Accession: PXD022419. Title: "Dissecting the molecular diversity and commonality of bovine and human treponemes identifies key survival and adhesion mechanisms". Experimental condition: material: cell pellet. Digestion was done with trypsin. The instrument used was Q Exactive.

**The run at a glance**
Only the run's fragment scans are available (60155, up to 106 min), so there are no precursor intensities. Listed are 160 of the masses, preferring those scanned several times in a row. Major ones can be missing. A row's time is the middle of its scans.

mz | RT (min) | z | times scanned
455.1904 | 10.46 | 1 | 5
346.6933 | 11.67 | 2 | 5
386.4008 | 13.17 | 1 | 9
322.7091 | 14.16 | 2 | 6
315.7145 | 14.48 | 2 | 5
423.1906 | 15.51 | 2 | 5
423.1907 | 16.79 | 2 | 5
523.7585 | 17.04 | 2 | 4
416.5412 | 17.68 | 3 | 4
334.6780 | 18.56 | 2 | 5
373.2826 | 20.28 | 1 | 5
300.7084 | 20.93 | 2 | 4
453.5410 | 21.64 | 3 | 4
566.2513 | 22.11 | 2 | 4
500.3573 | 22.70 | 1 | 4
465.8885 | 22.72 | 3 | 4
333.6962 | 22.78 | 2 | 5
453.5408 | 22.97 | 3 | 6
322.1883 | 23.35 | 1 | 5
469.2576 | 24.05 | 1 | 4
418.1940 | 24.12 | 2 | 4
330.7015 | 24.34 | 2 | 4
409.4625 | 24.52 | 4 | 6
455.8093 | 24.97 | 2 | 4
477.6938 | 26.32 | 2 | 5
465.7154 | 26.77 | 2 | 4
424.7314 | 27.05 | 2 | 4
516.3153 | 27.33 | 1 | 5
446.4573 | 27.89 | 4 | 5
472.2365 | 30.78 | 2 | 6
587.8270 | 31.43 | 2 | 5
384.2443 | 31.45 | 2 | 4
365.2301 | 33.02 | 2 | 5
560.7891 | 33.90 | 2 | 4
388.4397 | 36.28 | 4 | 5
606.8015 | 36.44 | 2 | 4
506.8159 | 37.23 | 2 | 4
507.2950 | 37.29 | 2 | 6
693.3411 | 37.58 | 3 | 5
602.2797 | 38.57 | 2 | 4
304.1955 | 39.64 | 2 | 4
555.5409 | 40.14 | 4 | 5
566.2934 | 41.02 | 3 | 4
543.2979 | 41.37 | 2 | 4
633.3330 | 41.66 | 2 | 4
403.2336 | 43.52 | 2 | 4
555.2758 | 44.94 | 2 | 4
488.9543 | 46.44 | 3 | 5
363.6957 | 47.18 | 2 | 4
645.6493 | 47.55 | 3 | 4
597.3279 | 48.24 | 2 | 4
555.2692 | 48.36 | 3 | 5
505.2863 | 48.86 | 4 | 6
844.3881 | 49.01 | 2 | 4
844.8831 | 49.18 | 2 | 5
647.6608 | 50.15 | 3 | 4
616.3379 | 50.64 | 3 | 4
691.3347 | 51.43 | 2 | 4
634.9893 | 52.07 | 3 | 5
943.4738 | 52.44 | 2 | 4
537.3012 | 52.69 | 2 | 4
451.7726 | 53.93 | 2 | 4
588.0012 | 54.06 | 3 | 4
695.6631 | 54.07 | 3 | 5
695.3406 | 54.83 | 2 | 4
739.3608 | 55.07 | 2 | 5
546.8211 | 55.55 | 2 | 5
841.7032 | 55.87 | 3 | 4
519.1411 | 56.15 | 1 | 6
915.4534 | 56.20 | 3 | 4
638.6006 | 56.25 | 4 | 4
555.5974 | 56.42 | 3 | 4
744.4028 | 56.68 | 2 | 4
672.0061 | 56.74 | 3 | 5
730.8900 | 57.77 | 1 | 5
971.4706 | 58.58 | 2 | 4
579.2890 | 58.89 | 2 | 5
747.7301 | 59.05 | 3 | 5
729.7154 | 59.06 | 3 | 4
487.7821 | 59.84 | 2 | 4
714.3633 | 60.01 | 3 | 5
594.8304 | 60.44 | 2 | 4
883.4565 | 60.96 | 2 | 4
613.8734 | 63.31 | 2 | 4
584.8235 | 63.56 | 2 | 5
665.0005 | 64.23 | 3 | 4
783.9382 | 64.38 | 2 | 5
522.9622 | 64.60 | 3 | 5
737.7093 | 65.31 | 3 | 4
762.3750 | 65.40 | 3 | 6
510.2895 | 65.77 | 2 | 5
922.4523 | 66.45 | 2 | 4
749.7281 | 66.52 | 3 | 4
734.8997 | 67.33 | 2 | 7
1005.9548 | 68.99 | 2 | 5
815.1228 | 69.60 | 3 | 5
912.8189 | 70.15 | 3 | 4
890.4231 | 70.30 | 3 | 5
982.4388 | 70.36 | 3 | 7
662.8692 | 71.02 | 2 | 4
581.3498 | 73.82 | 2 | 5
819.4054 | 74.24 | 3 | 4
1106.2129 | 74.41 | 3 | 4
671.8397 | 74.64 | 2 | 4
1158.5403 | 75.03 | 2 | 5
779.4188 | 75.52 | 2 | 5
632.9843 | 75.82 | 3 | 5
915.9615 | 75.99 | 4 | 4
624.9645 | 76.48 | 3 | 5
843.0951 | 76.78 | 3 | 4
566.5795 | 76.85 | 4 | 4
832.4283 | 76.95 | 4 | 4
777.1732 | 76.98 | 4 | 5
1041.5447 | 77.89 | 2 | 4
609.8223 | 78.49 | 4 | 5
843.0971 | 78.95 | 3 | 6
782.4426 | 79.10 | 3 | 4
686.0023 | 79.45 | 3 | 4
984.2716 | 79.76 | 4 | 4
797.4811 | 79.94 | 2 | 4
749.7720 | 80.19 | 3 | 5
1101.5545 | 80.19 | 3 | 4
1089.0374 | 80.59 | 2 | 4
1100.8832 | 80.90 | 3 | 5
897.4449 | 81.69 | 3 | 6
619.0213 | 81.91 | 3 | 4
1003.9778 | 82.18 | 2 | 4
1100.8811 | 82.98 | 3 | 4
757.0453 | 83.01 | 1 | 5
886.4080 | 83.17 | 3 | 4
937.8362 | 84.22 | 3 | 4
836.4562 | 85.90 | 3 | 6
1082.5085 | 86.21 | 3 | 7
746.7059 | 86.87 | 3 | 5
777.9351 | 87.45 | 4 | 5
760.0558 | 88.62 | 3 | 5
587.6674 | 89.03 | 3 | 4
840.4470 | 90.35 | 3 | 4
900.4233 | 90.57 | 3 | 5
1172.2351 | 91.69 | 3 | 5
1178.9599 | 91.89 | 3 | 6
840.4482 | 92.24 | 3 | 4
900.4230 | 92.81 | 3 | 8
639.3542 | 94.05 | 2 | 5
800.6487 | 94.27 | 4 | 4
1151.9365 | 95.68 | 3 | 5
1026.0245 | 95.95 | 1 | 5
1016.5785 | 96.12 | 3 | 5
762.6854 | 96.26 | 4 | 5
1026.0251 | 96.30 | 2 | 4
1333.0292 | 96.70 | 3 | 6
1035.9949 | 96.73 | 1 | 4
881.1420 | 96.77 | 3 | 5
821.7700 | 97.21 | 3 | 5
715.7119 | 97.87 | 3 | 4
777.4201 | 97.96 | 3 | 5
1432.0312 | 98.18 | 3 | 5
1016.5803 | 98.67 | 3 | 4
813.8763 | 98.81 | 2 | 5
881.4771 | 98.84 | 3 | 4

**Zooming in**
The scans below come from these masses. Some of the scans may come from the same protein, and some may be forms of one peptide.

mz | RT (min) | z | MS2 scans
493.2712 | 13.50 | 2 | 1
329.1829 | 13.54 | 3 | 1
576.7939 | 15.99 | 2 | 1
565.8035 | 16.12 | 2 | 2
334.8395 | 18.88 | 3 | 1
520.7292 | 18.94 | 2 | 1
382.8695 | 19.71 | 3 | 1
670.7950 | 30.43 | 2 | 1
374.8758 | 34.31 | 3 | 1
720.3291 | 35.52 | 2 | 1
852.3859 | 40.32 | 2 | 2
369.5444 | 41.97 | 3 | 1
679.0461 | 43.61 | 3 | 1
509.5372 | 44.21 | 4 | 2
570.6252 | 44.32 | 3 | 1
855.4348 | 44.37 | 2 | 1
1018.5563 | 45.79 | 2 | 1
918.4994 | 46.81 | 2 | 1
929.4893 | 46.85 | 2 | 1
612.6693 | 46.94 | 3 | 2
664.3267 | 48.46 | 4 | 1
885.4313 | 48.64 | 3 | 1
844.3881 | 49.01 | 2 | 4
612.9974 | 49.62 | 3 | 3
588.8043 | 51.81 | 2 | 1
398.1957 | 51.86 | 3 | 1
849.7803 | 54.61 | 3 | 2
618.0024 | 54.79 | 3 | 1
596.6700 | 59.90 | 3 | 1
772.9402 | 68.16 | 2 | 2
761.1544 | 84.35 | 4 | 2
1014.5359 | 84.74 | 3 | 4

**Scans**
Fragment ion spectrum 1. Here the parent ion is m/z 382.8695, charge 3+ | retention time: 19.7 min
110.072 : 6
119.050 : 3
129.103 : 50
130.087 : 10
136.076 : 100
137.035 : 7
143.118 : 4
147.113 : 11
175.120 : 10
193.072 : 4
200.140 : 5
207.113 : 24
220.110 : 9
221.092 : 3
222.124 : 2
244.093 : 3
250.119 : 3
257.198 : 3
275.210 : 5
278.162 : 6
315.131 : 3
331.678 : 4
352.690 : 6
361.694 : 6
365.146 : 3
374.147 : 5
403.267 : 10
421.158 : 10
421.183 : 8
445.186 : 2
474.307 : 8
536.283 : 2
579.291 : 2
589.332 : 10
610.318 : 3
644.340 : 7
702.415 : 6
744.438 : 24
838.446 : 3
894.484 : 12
Potential peptides:
1) AYGH(+15.99)IDAGAKK (0.70)
Annotation:
Imm-H	110.072
y1-H2O	129.103
y1-NH3	130.087
Imm-Y	136.076
y1	147.113
int(AK)	200.140
a2	207.113
int(YG)	221.092
int(DAG)	244.093
y2-H2O	257.198
y2	275.210
int(DAGA)	315.131
int(YGH(+15.99))	374.147
y4	403.267
b4	445.186
y5	474.307
y6	589.332
y7	702.415
y8-NH3	838.446
y9-H2O	894.484

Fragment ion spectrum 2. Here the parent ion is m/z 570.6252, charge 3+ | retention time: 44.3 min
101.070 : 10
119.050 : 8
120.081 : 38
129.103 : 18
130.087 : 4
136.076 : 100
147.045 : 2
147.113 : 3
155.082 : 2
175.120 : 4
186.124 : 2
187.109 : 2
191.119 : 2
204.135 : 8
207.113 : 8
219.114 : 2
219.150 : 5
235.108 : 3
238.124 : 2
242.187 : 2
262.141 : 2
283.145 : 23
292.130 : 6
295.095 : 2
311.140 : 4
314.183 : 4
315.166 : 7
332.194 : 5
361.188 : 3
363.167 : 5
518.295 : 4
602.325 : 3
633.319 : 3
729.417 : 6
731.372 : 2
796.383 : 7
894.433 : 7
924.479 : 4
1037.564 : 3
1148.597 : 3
Potential peptides:
1) YFAYQLKYDSVQGK (0.99)
Annotation:
Imm-Q	101.070
Imm-F	120.081
y1-H2O	129.103
y1-NH3	130.087
Imm-Y	136.076
y1	147.113
y2-H2O	186.124
y2-NH3	187.109
int(FA-CO)	191.119
y2	204.135
int(AY-CO)	207.113
int(FA)	219.114
int(AY)	235.108
int(LK)	242.187
a2	283.145
int(YQ)	292.130
b2	311.140
y3-H2O	314.183
y3-NH3	315.166
y3	332.194
int(AYQ)	363.167
y5	518.295
y6	633.319
y7	796.383
y8	924.479
y9	1037.564
y10-NH3	1148.597

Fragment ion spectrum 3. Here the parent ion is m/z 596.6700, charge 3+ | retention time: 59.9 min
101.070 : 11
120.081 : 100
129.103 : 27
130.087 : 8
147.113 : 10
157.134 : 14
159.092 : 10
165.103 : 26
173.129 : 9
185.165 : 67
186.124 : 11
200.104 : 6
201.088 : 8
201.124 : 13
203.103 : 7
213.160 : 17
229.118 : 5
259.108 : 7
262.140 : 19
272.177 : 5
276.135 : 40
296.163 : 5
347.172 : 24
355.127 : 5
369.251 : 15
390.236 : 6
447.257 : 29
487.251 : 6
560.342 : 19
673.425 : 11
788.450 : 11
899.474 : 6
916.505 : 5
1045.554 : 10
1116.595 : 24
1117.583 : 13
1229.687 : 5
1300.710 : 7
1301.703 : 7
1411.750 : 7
Potential peptides:
1) LVFQALAEQDLLGKDK (0.99)
Annotation:
Imm-Q	101.070
Imm-F	120.081
y1-H2O	129.103
y1-NH3	130.087
y1	147.113
a2	185.165
int(GK)	186.124
int(QA)	200.104
int(AE)	201.088
int(DL-CO)	201.124
b2	213.160
int(DL)	229.118
y2	262.140
int(FQ)	276.135
int(FQA)	347.172
y3	390.236
y4	447.257
y5	560.342
y6	673.425
y7	788.450
y8	916.505
y9	1045.554
y10	1116.595
y11	1229.687
y12	1300.710
y12 13C	1301.703
y13-NH3	1411.750

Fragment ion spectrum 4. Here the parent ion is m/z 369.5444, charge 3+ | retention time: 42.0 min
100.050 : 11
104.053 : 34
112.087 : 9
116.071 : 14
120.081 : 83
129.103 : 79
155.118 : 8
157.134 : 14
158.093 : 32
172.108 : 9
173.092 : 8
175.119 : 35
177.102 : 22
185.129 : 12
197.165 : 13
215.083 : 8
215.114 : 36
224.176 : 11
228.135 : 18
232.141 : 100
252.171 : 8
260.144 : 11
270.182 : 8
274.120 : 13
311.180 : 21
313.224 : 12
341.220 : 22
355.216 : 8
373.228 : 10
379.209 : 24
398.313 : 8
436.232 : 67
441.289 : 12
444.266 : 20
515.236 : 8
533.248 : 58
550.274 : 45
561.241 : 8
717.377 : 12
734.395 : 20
Potential peptides:
1) MKIAINGFGR (0.98)
Annotation:
Imm-M	104.053
Imm-R-NH3	112.087
Imm-F	120.081
int(IA-CO)	157.134
y1-NH3	158.093
y1	175.119
int(IA)	185.129
y2-NH3	215.114
int(IN)	228.135
y2	232.141
b2	260.144
int(KIA)	313.224
b3-H2O	355.216
b3	373.228
y3	379.209
y4	436.232
b4	444.266
y5-NH3	533.248
y5	550.274
y7-NH3	717.377
y7	734.395

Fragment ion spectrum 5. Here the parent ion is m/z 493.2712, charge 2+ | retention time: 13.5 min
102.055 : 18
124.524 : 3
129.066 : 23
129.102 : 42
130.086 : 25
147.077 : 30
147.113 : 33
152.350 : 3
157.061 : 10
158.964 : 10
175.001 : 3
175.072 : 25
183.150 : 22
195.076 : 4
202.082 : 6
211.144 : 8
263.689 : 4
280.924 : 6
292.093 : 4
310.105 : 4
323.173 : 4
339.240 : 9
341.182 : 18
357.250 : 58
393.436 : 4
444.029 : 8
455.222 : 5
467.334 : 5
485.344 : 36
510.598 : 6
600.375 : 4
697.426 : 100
Potential peptides:
1) SSNPDKPIK (0.99)
Annotation:
y1-H2O	129.102
y1-NH3	130.086
a2	147.077
y1	147.113
b2-H2O	157.061
b2	175.072
int(PI-CO)	183.150
int(SN)	202.082
int(PI)	211.144
y3-H2O	339.240
int(PDK)	341.182
y3	357.250
int(NPDK)	455.222
y4-H2O	467.334
y4	485.344
y5	600.375
y6	697.426

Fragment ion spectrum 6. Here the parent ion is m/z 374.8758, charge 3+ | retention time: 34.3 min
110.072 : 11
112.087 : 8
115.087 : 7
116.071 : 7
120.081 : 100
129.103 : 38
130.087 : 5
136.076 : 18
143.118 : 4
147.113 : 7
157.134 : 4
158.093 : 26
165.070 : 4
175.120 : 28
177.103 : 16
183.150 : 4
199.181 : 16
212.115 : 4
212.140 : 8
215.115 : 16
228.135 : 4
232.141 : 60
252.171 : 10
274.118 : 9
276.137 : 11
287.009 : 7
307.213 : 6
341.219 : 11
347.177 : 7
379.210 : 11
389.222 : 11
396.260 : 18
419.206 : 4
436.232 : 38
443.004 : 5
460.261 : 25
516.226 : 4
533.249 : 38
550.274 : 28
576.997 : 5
Relative to scan 4, the neutral mass is about 15.99 Da heavier. Shared peaks include that scan's y1, y2, y3, y4 and y5. Shifted by that mass: scan 4's b2 to 276.137, b3 to 389.222, b4 to 460.261.
Potential peptides:
1) M(+15.99)KIAINGFGR (0.99)
Annotation:
Imm-R-NH3	112.087
Imm-F	120.081
y1-NH3	158.093
y1	175.120
b2-CH4SO	212.140
y2-NH3	215.115
int(IN)	228.135
y2	232.141
b2	276.137
y3	379.210
b3	389.222
b4-CH4SO	396.260
y4-NH3	419.206
y4	436.232
b4	460.261
y5-NH3	533.249
y5	550.274

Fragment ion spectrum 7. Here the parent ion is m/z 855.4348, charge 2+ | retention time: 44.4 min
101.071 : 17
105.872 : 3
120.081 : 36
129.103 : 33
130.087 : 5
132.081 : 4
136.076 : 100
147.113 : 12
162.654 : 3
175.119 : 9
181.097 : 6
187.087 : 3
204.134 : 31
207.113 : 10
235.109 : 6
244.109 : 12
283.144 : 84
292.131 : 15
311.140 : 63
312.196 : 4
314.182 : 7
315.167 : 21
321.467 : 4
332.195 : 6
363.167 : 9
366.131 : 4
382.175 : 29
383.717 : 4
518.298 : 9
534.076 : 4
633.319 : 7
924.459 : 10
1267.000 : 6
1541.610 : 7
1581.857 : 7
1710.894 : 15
The same neutral mass as scan 2, in a different charge state and at about the same time. Recurring here: that scan's b2, y1, y2, y3, y5 and y6.
Potential peptides:
1) YFAYQLKYDSVQGK (0.99)
Annotation:
Imm-Q	101.071
Imm-F	120.081
y1-H2O	129.103
y1-NH3	130.087
Imm-Y	136.076
y1	147.113
y2	204.134
int(AY-CO)	207.113
int(AY)	235.109
a2	283.144
int(YQ)	292.131
b2	311.140
y3-H2O	314.182
y3-NH3	315.167
y3	332.195
int(AYQ)	363.167
int(YDS)	366.131
b3	382.175
y5	518.298
y6	633.319

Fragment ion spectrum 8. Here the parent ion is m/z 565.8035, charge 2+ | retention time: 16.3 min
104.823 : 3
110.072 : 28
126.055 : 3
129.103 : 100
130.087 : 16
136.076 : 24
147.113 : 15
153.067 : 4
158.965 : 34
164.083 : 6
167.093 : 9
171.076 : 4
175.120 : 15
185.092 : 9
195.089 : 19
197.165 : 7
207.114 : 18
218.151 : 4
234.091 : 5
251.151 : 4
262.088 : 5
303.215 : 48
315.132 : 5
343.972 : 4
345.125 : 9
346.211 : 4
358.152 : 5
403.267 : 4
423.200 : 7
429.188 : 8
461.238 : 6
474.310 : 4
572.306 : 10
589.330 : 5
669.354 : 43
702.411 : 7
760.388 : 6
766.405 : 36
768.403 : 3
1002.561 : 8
Potential peptides:
1) AYGHIDAGAKK (0.99)
Annotation:
Imm-H	110.072
y1-H2O	129.103
y1-NH3	130.087
Imm-Y	136.076
y1	147.113
a2	207.114
int(DAGA)	315.132
int(YGH)	358.152
y4	403.267
int(GHID)	423.200
b4	429.188
y5	474.310
y6-NH3	572.306
y6	589.330
y7	702.411

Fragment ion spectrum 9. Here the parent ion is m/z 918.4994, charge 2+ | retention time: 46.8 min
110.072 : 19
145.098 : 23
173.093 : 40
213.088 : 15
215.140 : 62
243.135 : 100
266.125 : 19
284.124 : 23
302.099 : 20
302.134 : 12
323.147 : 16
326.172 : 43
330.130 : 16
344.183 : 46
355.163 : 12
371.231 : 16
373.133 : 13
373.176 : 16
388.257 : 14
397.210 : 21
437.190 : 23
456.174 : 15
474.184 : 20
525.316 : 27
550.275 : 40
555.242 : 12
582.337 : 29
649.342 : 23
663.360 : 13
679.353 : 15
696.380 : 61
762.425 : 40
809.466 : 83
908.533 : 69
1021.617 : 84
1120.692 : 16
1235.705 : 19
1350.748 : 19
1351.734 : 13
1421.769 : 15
Potential peptides:
1) IETAADDVLVINGHQIK (0.99)
Annotation:
Imm-H	110.072
int(TA-CO)	145.098
int(TA)	173.093
a2	215.140
b2	243.135
int(HQ)	266.125
int(ETA-H2O)	284.124
int(ADD)	302.099
int(ETA)	302.134
int(GHQ)	323.147
b3-H2O	326.172
int(DDV)	330.130
b3	344.183
y3-NH3	371.231
int(ETAA)	373.176
y3	388.257
b4-H2O	397.210
int(NGHQ)	437.190
y4	525.316
y5	582.337
y6-NH3	679.353
y6	696.380
y7	809.466
y8	908.533
y9	1021.617
y10	1120.692
y11	1235.705
y12	1350.748
y13	1421.769

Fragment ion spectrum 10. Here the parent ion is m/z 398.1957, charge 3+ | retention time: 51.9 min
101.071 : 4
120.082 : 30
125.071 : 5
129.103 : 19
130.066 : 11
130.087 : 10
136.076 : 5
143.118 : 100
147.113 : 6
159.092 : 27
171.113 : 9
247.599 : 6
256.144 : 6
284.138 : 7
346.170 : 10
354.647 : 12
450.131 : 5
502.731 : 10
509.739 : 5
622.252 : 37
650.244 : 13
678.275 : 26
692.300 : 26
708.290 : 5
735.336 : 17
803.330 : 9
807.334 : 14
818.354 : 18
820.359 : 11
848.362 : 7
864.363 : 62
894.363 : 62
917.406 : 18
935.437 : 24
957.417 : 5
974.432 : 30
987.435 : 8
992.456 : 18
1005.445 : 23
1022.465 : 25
Potential peptides:
1) GLSPEQLPWK with a calcium ion in place of two protons (+37.947 Da) (unlocalised) (0.40)
Annotation:
Imm-Q	101.071
y1-H2O	129.103
y1-NH3	130.087
a2	143.118
y1	147.113
Imm-W	159.092
b2	171.113
y8-H2O(2+)	502.731
a6	622.252
b6	650.244
y6-H2O	820.359
y7	935.437
y8-NH3	1005.445
y8	1022.465

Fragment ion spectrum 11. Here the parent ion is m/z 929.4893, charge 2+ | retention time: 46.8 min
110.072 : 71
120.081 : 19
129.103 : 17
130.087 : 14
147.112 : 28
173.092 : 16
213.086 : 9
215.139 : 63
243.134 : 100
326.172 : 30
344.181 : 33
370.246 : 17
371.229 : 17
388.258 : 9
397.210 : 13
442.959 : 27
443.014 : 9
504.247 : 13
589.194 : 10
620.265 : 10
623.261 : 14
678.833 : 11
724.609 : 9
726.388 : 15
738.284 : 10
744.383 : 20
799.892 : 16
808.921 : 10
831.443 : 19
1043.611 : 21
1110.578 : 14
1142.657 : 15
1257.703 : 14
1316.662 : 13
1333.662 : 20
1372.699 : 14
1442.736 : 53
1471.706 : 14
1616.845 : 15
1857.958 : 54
Potential peptides: unidentified

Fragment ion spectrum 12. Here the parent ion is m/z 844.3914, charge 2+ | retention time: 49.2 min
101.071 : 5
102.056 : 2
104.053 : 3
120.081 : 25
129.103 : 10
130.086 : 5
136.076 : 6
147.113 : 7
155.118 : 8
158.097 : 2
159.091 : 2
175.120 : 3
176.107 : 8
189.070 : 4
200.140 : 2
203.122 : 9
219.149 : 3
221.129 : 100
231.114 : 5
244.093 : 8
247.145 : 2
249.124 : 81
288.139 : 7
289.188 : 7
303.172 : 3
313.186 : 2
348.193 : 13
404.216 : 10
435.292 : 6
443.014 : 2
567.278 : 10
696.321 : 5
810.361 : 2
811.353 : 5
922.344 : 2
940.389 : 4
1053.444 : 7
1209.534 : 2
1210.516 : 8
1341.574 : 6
Potential peptides:
1) TFVMGVNENEYDAAK (0.99)
Annotation:
Imm-E	102.056
Imm-M	104.053
Imm-F	120.081
y1-H2O	129.103
y1-NH3	130.086
Imm-Y	136.076
y1	147.113
int(MG)	189.070
y2-H2O	200.140
int(FV-CO)	219.149
a2	221.129
b2-H2O	231.114
int(NE)	244.093
int(FV)	247.145
b2	249.124
int(VMG)	288.139
y3	289.188
b3	348.193
y4	404.216
y5	567.278
y6	696.321
y7	810.361
y9	1053.444
y11	1209.534

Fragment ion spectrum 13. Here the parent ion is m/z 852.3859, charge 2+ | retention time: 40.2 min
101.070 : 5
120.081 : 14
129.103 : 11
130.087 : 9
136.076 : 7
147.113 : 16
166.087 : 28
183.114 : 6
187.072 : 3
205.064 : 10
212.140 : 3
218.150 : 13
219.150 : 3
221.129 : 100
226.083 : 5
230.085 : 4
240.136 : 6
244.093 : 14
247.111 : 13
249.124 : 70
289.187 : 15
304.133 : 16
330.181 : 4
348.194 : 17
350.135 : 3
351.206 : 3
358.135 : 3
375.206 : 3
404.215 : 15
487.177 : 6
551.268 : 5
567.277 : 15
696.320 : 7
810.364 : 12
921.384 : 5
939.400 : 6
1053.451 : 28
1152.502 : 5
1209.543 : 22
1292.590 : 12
Compared with scan 12, the neutral mass is about 15.99 Da heavier. The peaks in common include that scan's y1, y3, y4, y5, y6, y7, y9 and y11.
Potential peptides:
1) TFVM(+15.99)GVNENEYDAAK (0.99)
Annotation:
Imm-F	120.081
y1-H2O	129.103
y1-NH3	130.087
Imm-Y	136.076
y1	147.113
int(DA)	187.072
int(M(+15.99)G)	205.064
y2	218.150
a2	221.129
int(NE-H2O)	226.083
int(NE)	244.093
int(VM(+15.99))	247.111
b2	249.124
y3	289.187
int(VM(+15.99)G)	304.133
b3-H2O	330.181
b3	348.194
int(YDA)	350.135
int(NEN)	358.135
y4	404.215
int(NENE)	487.177
y5	567.277
y6	696.320
y7	810.364
y8	939.400
y9	1053.451
y11	1209.543

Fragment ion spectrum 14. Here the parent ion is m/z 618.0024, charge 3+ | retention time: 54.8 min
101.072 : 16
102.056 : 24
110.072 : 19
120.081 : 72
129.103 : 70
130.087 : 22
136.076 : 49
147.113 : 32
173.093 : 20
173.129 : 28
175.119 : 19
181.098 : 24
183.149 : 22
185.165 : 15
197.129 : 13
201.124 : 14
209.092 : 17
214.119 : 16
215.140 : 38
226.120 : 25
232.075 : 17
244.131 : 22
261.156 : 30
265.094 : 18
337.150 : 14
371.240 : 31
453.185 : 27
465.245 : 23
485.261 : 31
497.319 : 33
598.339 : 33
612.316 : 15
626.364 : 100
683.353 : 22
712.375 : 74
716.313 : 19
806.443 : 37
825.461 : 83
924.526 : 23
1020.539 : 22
Potential peptides:
1) IETAADDVLVINGH(+15.99)QIK (0.35)
Annotation:
Imm-Q	101.072
Imm-E	102.056
Imm-H	110.072
y1-H2O	129.103
y1-NH3	130.087
y1	147.113
a2	215.140
int(TAA-H2O)	226.120
int(TAA)	244.131
int(NGH(+15.99)Q)	453.185
y5	598.339
y11(2+)	626.364
y6	712.375
b7	716.313
y7	825.461
y8	924.526

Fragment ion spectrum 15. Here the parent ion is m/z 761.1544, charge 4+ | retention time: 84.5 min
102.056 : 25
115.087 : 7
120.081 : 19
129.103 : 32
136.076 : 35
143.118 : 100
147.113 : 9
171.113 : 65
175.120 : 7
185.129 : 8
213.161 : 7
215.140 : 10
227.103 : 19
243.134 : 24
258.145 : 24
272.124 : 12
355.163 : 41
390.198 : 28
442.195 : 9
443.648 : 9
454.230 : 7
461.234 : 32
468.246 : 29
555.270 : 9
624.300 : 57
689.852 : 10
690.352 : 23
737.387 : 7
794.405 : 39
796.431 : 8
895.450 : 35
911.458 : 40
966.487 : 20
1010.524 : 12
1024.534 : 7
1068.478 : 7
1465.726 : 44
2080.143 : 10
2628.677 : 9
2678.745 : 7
Potential peptides:
1) GLSPEQLPWKDLGVDVVIEATGIYANEK (0.90)
Annotation:
Imm-E	102.056
y1-H2O	129.103
Imm-Y	136.076
a2	143.118
y1	147.113
b2	171.113
int(VI)	213.161
int(IE-CO)	215.140
int(PE)	227.103
int(IE)	243.134
b3	258.145
int(GVD)	272.124
int(PEQ)	355.163
y3	390.198
int(SPEQ)	442.195
y4	461.234
int(PEQL)	468.246
y5	624.300
y6	737.387
y7	794.405
y8	895.450
y9	966.487

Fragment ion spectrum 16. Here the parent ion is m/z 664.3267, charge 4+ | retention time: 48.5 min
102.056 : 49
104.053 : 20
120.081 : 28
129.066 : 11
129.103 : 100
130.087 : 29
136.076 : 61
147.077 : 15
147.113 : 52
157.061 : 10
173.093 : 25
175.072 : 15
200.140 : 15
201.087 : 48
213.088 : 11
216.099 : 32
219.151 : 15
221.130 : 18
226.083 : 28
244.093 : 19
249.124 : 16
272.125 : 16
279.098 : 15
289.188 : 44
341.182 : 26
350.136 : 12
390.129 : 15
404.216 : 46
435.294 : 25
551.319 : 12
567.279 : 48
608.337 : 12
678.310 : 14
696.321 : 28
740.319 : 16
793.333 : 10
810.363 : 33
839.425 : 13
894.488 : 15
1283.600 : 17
Against scan 12, this peptide measures about 966.51 Da heavier. Recurring here: scan 12's y1, y3, y4, y5, y6 and y7.
Potential peptides:
1) SSNPDKPIKTFVMGVNENEYDAAK (0.90)
Annotation:
Imm-E	102.056
Imm-M	104.053
Imm-F	120.081
y1-H2O	129.103
y1-NH3	130.087
Imm-Y	136.076
a2	147.077
y1	147.113
b2-H2O	157.061
b2	175.072
y2-H2O	200.140
int(PD)	213.088
int(NE-CO)	216.099
int(TF-CO)	221.130
int(NE-H2O)	226.083
int(NE)	244.093
int(TF)	249.124
int(YD)	279.098
y3	289.188
int(PDK)	341.182
int(YDA)	350.136
y4	404.216
int(PDKPI)	551.319
y5	567.279
y6-H2O	678.310
y6	696.321
y7-NH3	793.333
y7	810.363
b8	839.425

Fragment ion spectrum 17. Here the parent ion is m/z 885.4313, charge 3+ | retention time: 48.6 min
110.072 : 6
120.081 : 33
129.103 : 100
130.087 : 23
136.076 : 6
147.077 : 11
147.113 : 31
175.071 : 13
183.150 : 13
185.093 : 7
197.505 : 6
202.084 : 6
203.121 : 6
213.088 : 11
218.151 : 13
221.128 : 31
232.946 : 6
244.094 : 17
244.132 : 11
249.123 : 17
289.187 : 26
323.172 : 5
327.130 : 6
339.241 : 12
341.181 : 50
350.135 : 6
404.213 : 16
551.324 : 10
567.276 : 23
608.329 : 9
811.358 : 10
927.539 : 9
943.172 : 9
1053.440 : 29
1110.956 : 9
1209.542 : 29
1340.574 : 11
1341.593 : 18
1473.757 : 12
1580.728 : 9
Same neutral mass as scan 16, at another charge and at about the same time. Recurring here: that scan's b2, y1, y3, y4 and y5.
Potential peptides:
1) SSNPDKPIKTFVMGVNENEYDAAK (0.90)
Annotation:
Imm-F	120.081
y1-H2O	129.103
y1-NH3	130.087
Imm-Y	136.076
a2	147.077
y1	147.113
b2	175.071
int(PD-CO)	185.093
int(SN)	202.084
int(PD)	213.088
y2	218.151
int(TF-CO)	221.128
int(NE)	244.094
int(TF)	249.123
y3	289.187
int(NPD)	327.130
int(KPI)	339.241
int(PDK)	341.181
int(YDA)	350.135
y4	404.213
y5	567.276
b11(2+)	608.329
y9	1053.440
y11	1209.542
y12	1340.574

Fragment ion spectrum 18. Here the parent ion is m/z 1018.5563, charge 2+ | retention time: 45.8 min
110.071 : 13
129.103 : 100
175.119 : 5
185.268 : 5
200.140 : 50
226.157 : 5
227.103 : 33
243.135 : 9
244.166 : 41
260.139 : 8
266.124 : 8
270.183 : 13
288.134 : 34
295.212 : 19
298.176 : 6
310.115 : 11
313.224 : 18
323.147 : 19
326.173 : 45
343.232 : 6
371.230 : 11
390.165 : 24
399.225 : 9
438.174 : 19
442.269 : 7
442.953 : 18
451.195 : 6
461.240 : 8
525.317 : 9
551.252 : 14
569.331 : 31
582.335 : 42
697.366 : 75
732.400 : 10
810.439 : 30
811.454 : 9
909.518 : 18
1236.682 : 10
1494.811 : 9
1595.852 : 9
Potential peptides:
1) AKIETAADDVLVIN(+0.98)GHQIK (0.99)
Annotation:
Imm-H	110.071
y1-H2O	129.103
b2	200.140
b3-H2O	295.212
int(N(+0.98)GH)	310.115
b3	313.224
int(GHQ)	323.147
y3-NH3	371.230
int(N(+0.98)GHQ)	438.174
b4	442.269
y4	525.317
y5	582.335
y6	697.366
y7	810.439
y8	909.518
y11	1236.682

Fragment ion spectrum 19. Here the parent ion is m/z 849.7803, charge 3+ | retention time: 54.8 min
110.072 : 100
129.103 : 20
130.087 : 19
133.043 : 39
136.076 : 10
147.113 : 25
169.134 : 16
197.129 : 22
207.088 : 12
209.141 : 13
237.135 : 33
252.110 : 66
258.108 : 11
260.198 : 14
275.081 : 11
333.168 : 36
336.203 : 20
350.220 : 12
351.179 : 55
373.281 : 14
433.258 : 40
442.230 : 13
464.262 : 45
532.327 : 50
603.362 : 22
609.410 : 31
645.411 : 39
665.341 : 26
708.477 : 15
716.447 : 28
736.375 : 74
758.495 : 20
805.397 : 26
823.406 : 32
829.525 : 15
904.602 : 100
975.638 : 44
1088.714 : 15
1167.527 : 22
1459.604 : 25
Potential peptides:
1) HNVISNASC(+57.02)TTNC(+57.02)LAPVVHVILK (0.99)
Annotation:
Imm-H	110.072
y1-H2O	129.103
y1-NH3	130.087
Imm-C(cam)	133.043
y1	147.113
int(PV-CO)	169.134
int(PV)	197.129
int(VH-CO)	209.141
int(VH)	237.135
b2	252.110
y2	260.198
int(NC(+57.02))	275.081
b6(2+)	333.168
int(VVH)	336.203
int(HVI)	350.220
b3	351.179
y3	373.281
int(PVVH)	433.258
b4	464.262
int(PVVHV)	532.327
y5	609.410
int(PVVHVI)	645.411
b6	665.341
y6	708.477
b7	736.375
b8-H2O	805.397
b8	823.406
y8	904.602
y9	975.638
y10	1088.714
b11-H2O	1167.527
b13	1459.604

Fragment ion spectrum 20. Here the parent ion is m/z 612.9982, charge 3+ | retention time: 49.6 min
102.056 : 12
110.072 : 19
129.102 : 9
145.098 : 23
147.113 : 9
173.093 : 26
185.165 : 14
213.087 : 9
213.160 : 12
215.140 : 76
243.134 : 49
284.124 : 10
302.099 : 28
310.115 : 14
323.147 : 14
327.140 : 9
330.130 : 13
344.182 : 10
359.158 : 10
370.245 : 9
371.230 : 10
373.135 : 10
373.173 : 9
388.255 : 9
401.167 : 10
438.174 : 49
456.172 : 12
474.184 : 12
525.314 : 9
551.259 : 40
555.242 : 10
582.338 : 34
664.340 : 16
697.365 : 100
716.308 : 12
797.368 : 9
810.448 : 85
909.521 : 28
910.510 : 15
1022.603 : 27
Compared with scan 9, this peptide measures about 0.99 Da heavier. Shared peaks include that scan's b2, b3, y3, y4 and y5. Moved by the same mass: scan 9's y6 to 697.365, y7 to 810.448, y8 to 909.521, y9 to 1022.603.
Potential peptides:
1) IETAADDVLVIN(+0.98)GHQIK (0.99)
Annotation:
Imm-E	102.056
Imm-H	110.072
y1-H2O	129.102
int(TA-CO)	145.098
y1	147.113
int(TA)	173.093
int(VL-CO)	185.165
int(VL)	213.160
a2	215.140
b2	243.134
int(ADD)	302.099
int(N(+0.98)GH)	310.115
int(GHQ)	323.147
int(DDV)	330.130
b3	344.182
int(TAAD)	359.158
y3-H2O	370.245
y3-NH3	371.230
int(AADD)	373.135
int(ETAA)	373.173
y3	388.255
int(ADDV)	401.167
int(N(+0.98)GHQ)	438.174
y4	525.314
y5	582.338
y6	697.365
b7	716.308
b8-H2O	797.368
y7	810.448
y8	909.521
y9	1022.603

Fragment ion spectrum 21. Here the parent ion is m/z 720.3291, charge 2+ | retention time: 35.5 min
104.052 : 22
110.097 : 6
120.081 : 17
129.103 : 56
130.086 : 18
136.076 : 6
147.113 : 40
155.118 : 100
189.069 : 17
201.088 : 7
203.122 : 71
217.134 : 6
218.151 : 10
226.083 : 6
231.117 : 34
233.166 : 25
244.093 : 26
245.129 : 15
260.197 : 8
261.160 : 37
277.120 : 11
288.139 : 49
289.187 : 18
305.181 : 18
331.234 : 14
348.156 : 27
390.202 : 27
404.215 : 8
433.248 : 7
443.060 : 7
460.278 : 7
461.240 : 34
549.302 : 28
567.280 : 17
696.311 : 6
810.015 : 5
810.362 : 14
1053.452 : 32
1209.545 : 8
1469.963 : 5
Against scan 12, the neutral mass is about 248.12 Da lighter. The peaks in common include that scan's y1, y3, y4, y5, y7, y9 and y11.
Potential peptides:
1) VMGVNENEYDAAK (0.99)
Annotation:
Imm-M	104.052
y1-H2O	129.103
y1-NH3	130.086
Imm-Y	136.076
y1	147.113
int(MG)	189.069
a2	203.122
y2	218.151
int(NE-H2O)	226.083
b2	231.117
int(NE)	244.093
b3	288.139
y3	289.187
y4	404.215
y5	567.280
y7	810.362
y9	1053.452
y11	1209.545

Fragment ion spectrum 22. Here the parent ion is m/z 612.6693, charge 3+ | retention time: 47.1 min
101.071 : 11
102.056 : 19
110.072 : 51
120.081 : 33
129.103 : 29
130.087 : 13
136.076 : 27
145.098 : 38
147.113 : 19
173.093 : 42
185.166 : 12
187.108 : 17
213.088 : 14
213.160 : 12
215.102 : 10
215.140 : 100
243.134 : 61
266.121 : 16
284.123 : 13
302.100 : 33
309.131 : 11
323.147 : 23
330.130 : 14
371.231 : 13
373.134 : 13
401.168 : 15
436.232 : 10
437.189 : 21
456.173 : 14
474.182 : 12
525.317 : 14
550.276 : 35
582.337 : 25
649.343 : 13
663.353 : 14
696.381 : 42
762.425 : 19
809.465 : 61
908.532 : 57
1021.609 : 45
Same neutral mass as scan 9, at another charge and at about the same time. Recurring here: that scan's b2, y4, y5, y6, y7, y8 and y9.
Potential peptides:
1) IETAADDVLVINGHQIK (0.99)
Annotation:
Imm-Q	101.071
Imm-E	102.056
Imm-H	110.072
y1-H2O	129.103
y1-NH3	130.087
int(TA-CO)	145.098
y1	147.113
int(TA)	173.093
int(VL-CO)	185.166
int(DV-CO)	187.108
int(VL)	213.160
int(DV)	215.102
a2	215.140
b2	243.134
int(ADD)	302.100
int(NGH)	309.131
int(GHQ)	323.147
int(DDV)	330.130
y3-NH3	371.231
int(AADD)	373.134
int(ADDV)	401.168
int(GHQI)	436.232
int(NGHQ)	437.189
y4	525.317
y5	582.337
y6	696.381
y7	809.465
y8	908.532
y9	1021.609

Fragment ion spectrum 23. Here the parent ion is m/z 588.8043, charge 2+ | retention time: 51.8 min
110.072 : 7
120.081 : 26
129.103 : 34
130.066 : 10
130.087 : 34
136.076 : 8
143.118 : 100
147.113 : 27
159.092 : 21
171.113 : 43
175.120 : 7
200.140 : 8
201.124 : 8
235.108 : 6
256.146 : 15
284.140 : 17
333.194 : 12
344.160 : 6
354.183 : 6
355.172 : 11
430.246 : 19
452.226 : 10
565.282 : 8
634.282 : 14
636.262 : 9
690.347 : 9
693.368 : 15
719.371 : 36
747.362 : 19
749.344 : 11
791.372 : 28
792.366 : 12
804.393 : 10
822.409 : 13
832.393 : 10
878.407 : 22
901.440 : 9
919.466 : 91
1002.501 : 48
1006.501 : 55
Potential peptides:
1) GLSPEQLPWK and a sodium ion in place of a proton (+21.982 Da), position not fixed by the fragments (0.90)
Annotation:
y1-H2O	129.103
y1-NH3	130.087
a2	143.118
y1	147.113
Imm-W	159.092
b2	171.113
int(LS)	201.124
int(PW-CO)	256.146
int(PW)	284.140
y2	333.194
y3	430.246
b6	634.282
a7	719.371
b7	747.362
y6-H2O	804.393
y6	822.409
y7	919.466
y8	1006.501

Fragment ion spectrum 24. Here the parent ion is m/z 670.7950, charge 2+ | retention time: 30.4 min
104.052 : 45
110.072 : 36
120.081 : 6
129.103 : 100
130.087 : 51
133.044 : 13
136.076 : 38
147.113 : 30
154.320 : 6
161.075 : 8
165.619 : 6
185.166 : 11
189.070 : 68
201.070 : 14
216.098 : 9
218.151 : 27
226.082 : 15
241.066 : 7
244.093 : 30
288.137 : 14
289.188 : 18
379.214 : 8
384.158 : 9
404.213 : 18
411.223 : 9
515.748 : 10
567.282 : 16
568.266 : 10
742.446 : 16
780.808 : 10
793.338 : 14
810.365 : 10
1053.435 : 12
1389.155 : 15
Compared with scan 21, this peptide measures about 99.07 Da lighter. Shared peaks include that scan's y1, y2, y3, y4, y5, y7 and y9. Moved by the same mass: that scan's b3 to 189.070 (b2 here).
Potential peptides:
1) MGVNENEYDAAK (0.99)
Annotation:
Imm-M	104.052
y1-H2O	129.103
y1-NH3	130.087
Imm-Y	136.076
y1	147.113
a2	161.075
b2	189.070
int(NE-CO)	216.098
y2	218.151
int(NE-H2O)	226.082
int(NE)	244.093
b3	288.137
y3	289.188
y4	404.213
y5	567.282
y7-NH3	793.338
y7	810.365
y9	1053.435

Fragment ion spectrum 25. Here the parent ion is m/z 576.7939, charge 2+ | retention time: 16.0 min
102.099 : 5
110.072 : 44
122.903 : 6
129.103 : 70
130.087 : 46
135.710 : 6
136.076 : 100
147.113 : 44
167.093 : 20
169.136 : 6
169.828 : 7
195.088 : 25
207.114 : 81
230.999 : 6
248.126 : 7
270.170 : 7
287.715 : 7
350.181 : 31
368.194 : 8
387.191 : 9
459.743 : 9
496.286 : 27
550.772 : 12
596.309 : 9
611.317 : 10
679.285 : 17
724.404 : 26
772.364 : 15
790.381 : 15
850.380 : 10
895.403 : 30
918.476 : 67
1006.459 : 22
Relative to scan 8, the neutral mass is about 21.98 Da heavier. Shared peaks include scan 8's y1. Moved by the same mass: that scan's y6 to 611.317, y7 to 724.404.
Potential peptides:
1) AYGHIDAGAKK with a sodium ion in place of a proton (+21.982 Da) (unlocalised) (0.90)
Annotation:
Imm-H	110.072
y1-H2O	129.103
y1-NH3	130.087
Imm-Y	136.076
y1	147.113
int(GH-CO)	167.093
int(GH)	195.088
a2	207.114
y9(2+)	459.743
y6	611.317
b6	679.285
y7	724.404
y9	918.476
b10	1006.459

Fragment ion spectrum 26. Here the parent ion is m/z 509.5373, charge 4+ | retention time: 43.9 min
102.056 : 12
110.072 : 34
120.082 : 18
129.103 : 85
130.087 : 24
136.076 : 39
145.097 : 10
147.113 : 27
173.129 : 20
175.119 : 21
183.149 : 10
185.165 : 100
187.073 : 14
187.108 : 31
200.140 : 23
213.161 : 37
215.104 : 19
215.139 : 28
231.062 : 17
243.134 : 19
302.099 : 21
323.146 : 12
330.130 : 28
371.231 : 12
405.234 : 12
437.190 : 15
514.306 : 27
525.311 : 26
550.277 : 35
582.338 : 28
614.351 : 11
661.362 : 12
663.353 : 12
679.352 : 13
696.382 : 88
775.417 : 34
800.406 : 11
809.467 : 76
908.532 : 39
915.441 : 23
Against scan 18, this peptide measures about 0.98 Da lighter. Shared peaks include that scan's b2, y4 and y5. Moved by the same mass: scan 18's y6 to 696.382, y7 to 809.467, y8 to 908.532.
Potential peptides:
1) AKIETAADDVLVINGHQIK (0.99)
Annotation:
Imm-E	102.056
Imm-H	110.072
y1-H2O	129.103
y1-NH3	130.087
y1	147.113
int(VL-CO)	185.165
int(AD)	187.073
int(DV-CO)	187.108
b2	200.140
int(VL)	213.161
int(DV)	215.104
int(IE-CO)	215.139
int(DD)	231.062
int(IE)	243.134
int(ADD)	302.099
int(GHQ)	323.146
int(DDV)	330.130
y3-NH3	371.231
y7(2+)	405.234
int(NGHQ)	437.190
y4	525.311
y5	582.338
b6	614.351
b13-H2O(2+)	661.362
y6-NH3	679.352
y6	696.382
b8	800.406
y7	809.467
y8	908.532
b9	915.441

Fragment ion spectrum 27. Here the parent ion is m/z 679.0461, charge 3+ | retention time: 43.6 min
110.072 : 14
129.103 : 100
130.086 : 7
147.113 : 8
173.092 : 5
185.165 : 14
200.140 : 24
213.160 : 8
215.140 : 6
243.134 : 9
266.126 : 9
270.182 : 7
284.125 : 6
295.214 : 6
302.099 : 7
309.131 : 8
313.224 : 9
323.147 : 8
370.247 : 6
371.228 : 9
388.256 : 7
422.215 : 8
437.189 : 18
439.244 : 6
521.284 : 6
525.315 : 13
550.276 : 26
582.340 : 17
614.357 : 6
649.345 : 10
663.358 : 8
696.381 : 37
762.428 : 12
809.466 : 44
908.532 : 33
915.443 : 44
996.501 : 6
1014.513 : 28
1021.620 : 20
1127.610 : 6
Same neutral mass as scan 26, in a different charge state and at about the same time. The peaks in common include scan 26's b6, b9, y1, y4, y5, y6, y7 and y8.
Potential peptides:
1) AKIETAADDVLVINGHQIK (0.99)
Annotation:
Imm-H	110.072
y1-H2O	129.103
y1-NH3	130.086
y1	147.113
int(TA)	173.092
int(VL-CO)	185.165
b2	200.140
int(VL)	213.160
int(IE-CO)	215.140
int(IE)	243.134
int(HQ)	266.126
b3-H2O	295.214
int(ADD)	302.099
int(NGH)	309.131
b3	313.224
int(GHQ)	323.147
y3-H2O	370.247
y3-NH3	371.228
y3	388.256
int(INGH)	422.215
int(NGHQ)	437.189
y4	525.315
y5	582.340
b6	614.357
y6	696.381
y7	809.466
y8	908.532
b9	915.443
b10-H2O	996.501
b10	1014.513
y9	1021.620

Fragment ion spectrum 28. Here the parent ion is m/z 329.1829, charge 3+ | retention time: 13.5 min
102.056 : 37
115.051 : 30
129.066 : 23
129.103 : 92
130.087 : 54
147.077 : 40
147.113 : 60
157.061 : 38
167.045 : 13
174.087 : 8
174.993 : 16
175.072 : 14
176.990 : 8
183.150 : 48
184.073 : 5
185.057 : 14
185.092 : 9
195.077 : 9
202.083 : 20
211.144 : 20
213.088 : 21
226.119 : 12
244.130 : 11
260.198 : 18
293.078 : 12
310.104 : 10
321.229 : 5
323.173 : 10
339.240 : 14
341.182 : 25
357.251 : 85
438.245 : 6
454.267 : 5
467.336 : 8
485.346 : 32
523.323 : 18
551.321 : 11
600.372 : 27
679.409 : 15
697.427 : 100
Same neutral mass as scan 5, in a different charge state and at about the same time. The peaks in common include scan 5's b2, y1, y3, y4, y5 and y6.
Potential peptides:
1) SSNPDKPIK (0.99)
Annotation:
y1-H2O	129.103
y1-NH3	130.087
a2	147.077
y1	147.113
b2-H2O	157.061
int(SN-CO)	174.087
b2	175.072
int(PI-CO)	183.150
int(SN-H2O)	184.073
int(PD-CO)	185.092
int(SN)	202.083
int(PI)	211.144
int(PD)	213.088
int(DK)	244.130
y2	260.198
y3-H2O	339.240
int(PDK)	341.182
y3	357.251
int(DKPI)	454.267
y4-H2O	467.336
y4	485.346
int(PDKPI)	551.321
y5	600.372
y6	697.427

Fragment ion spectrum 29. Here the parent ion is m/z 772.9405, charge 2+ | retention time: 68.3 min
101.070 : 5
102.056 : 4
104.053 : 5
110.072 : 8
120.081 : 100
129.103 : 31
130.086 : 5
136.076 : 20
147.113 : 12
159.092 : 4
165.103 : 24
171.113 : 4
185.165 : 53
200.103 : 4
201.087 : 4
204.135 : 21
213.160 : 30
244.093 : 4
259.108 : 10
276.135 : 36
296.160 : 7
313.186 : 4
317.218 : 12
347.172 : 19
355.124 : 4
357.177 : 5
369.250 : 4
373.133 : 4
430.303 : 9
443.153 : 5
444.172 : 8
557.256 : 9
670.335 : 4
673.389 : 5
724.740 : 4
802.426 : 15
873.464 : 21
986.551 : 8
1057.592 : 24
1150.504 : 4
Relative to scan 3, the neutral mass is about 243.12 Da lighter. Shared peaks include that scan's b2 and y1. Moved by the same mass: scan 3's y4 to 204.135 (y2 here), y5 to 317.218 (y3 here), y6 to 430.303 (y4 here), y8 to 673.389 (y6 here), y9 to 802.426 (y7 here).
Potential peptides:
1) LVFQALAEQDLLGK (0.99)
Annotation:
Imm-Q	101.070
Imm-E	102.056
Imm-F	120.081
y1-H2O	129.103
y1-NH3	130.086
y1	147.113
int(LG)	171.113
a2	185.165
int(QA)	200.103
int(AE)	201.087
y2	204.135
b2	213.160
int(QD)	244.093
int(FQ)	276.135
int(QAL)	313.186
y3	317.218
int(FQA)	347.172
int(EQD-H2O)	355.124
int(QDL)	357.177
int(EQD)	373.133
y4	430.303
int(AEQD)	444.172
y6	673.389
y7	802.426
y8	873.464
y9	986.551
y10	1057.592

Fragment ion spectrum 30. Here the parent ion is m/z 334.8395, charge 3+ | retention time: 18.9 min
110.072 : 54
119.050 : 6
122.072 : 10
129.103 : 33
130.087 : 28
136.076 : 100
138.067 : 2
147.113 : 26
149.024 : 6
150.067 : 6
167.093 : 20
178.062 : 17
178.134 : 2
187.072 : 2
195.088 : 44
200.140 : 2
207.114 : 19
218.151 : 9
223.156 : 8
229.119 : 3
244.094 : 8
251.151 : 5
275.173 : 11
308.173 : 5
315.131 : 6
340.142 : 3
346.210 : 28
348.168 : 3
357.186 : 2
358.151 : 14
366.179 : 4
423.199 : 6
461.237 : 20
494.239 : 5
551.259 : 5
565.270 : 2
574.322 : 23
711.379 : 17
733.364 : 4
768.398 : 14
Against scan 8, the neutral mass is about 128.10 Da lighter. The peaks in common include that scan's y1. Shifted by that mass: scan 8's y4 to 275.173 (y3 here), y5 to 346.210 (y4 here), y6 to 461.237 (y5 here), y7 to 574.322 (y6 here).
Potential peptides:
1) AYGHIDAGAK (0.99)
Annotation:
Imm-H	110.072
y1-H2O	129.103
y1-NH3	130.087
Imm-Y	136.076
y1	147.113
int(GH-CO)	167.093
int(DA)	187.072
int(GH)	195.088
y2-H2O	200.140
a2	207.114
y2	218.151
int(HI-CO)	223.156
int(ID)	229.119
int(DAG)	244.094
int(HI)	251.151
y3	275.173
int(GHI)	308.173
int(DAGA)	315.131
y4	346.210
int(YGH)	358.151
int(HID)	366.179
int(GHID)	423.199
y5	461.237
y6	574.322
y7	711.379
y8	768.398

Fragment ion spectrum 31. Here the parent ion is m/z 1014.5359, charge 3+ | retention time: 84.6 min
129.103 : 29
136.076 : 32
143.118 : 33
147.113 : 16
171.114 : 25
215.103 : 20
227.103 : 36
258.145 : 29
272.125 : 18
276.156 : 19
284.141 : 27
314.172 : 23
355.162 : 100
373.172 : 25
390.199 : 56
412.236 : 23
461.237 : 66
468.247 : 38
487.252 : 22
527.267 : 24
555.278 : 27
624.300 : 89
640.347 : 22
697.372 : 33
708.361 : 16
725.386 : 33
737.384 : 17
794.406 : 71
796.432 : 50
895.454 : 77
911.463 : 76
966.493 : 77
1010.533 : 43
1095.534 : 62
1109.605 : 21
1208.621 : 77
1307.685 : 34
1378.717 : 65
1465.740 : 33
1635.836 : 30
The same neutral mass as scan 15, in a different charge state and at about the same time. Shared peaks include scan 15's y1, y3, y4, y5, y6, y7, y8 and y9.
Potential peptides:
1) GLSPEQLPWKDLGVDVVIEATGIYANEK (0.99)
Annotation:
y1-H2O	129.103
Imm-Y	136.076
a2	143.118
y1	147.113
b2	171.114
int(VD)	215.103
int(PE)	227.103
b3	258.145
int(GVD)	272.125
y2	276.156
int(PW)	284.141
int(VDV)	314.172
int(PEQ)	355.162
y3-NH3	373.172
y3	390.199
int(PWK)	412.236
y4	461.237
int(PEQL)	468.247
y5	624.300
int(PWKDL)	640.347
int(PWKDLG)	697.372
b7-NH3	708.361
b7	725.386
y6	737.384
y7	794.406
y8	895.454
y9	966.493
y10	1095.534
y11	1208.621
y12	1307.685
b15	1635.836

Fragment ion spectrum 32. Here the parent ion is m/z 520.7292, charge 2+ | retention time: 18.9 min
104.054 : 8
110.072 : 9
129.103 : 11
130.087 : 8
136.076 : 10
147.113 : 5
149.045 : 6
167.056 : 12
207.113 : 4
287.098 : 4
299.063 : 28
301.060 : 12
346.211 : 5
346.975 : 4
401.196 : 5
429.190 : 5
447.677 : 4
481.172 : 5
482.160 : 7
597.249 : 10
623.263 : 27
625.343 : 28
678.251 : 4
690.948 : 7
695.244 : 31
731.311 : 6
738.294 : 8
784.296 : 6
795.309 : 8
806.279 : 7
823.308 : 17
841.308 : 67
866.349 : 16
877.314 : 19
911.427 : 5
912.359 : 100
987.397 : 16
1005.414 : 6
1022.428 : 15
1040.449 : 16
Potential peptides:
1) AYGHIDAGAK and a calcium ion in place of two protons (+37.947 Da), position not fixed by the fragments (0.40)
Annotation:
Imm-H	110.072
y1-H2O	129.103
y1-NH3	130.087
Imm-Y	136.076
y1	147.113
a2	207.113
y4	346.211
a4	401.196
b4	429.190
b9(2+)	447.677
y5-H2O	481.172
y5-NH3	482.160
b6	695.244
y7-H2O	731.311
a8	795.309
b8	823.308
p	1040.449

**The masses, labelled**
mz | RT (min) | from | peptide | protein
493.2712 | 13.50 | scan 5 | SSNPDKPIK | gapA
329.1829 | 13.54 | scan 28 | SSNPDKPIK | gapA
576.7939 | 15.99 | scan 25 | AYGHIDAGAKK with a sodium ion in place of a proton (+21.982 Da); the site is not settled | gapA
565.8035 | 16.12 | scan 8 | AYGHIDAGAKK | gapA
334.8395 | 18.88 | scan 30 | AYGHIDAGAK | gapA
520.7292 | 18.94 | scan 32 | AYGHIDAGAK + a calcium ion in place of two protons (+37.947 Da) (site open) (only a guess) | gapA, if the peptide is right
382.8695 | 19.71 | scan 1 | AYGH(+15.99)IDAGAKK (uncertain) | gapA, if the peptide is right
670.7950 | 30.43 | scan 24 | MGVNENEYDAAK | gapA
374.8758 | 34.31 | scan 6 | M(+15.99)KIAINGFGR | gapA
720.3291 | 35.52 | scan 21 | VMGVNENEYDAAK | gapA
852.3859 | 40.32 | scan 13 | TFVM(+15.99)GVNENEYDAAK | gapA
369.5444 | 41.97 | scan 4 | MKIAINGFGR | gapA
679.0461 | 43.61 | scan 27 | AKIETAADDVLVINGHQIK | gapA
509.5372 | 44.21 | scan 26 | AKIETAADDVLVINGHQIK | gapA
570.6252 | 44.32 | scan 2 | YFAYQLKYDSVQGK | gapA
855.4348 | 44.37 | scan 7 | YFAYQLKYDSVQGK | gapA
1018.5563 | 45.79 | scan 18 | AKIETAADDVLVIN(+0.98)GHQIK | gapA
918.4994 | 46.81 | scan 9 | IETAADDVLVINGHQIK | gapA
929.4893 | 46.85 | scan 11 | unlabelled | -
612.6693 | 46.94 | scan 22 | IETAADDVLVINGHQIK | gapA
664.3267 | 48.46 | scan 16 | SSNPDKPIKTFVMGVNENEYDAAK | gapA
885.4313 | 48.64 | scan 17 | SSNPDKPIKTFVMGVNENEYDAAK | gapA
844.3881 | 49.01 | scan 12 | TFVMGVNENEYDAAK | gapA
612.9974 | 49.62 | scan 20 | IETAADDVLVIN(+0.98)GHQIK | gapA
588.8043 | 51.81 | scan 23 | GLSPEQLPWK and a sodium ion in place of a proton (+21.982 Da), position not fixed by the fragments | gapA
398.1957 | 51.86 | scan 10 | GLSPEQLPWK with a calcium ion in place of two protons (+37.947 Da) (unlocalised) (only a guess) | gapA, if the peptide is right
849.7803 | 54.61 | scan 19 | HNVISNASC(+57.02)TTNC(+57.02)LAPVVHVILK | gapA
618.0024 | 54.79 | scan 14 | IETAADDVLVINGH(+15.99)QIK (only a guess) | gapA, if the peptide is right
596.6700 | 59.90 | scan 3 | LVFQALAEQDLLGKDK | gapA
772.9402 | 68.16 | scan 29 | LVFQALAEQDLLGK | gapA
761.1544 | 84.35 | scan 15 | GLSPEQLPWKDLGVDVVIEATGIYANEK | gapA
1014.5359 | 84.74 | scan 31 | GLSPEQLPWKDLGVDVVIEATGIYANEK | gapA

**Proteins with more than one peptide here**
- Scans 2, 3, 4, 5, 6, 7, 8, 9, 12, 13, 15, 16, 17, 18, 19, 20, 21, 22, 23, 24, 25, 26, 27, 28, 29, 30 and 31: 16 peptides of Glyceraldehyde-3-phosphate dehydrogenase (gapA, A0A0B7GZA6, Treponema phagedenis). These scans cover residues 1-10, 14-29, 44-57, 60-78, 84-122 and 131-177 of its 350 residues. Scans 1, 10, 14 and 32 may belong here too.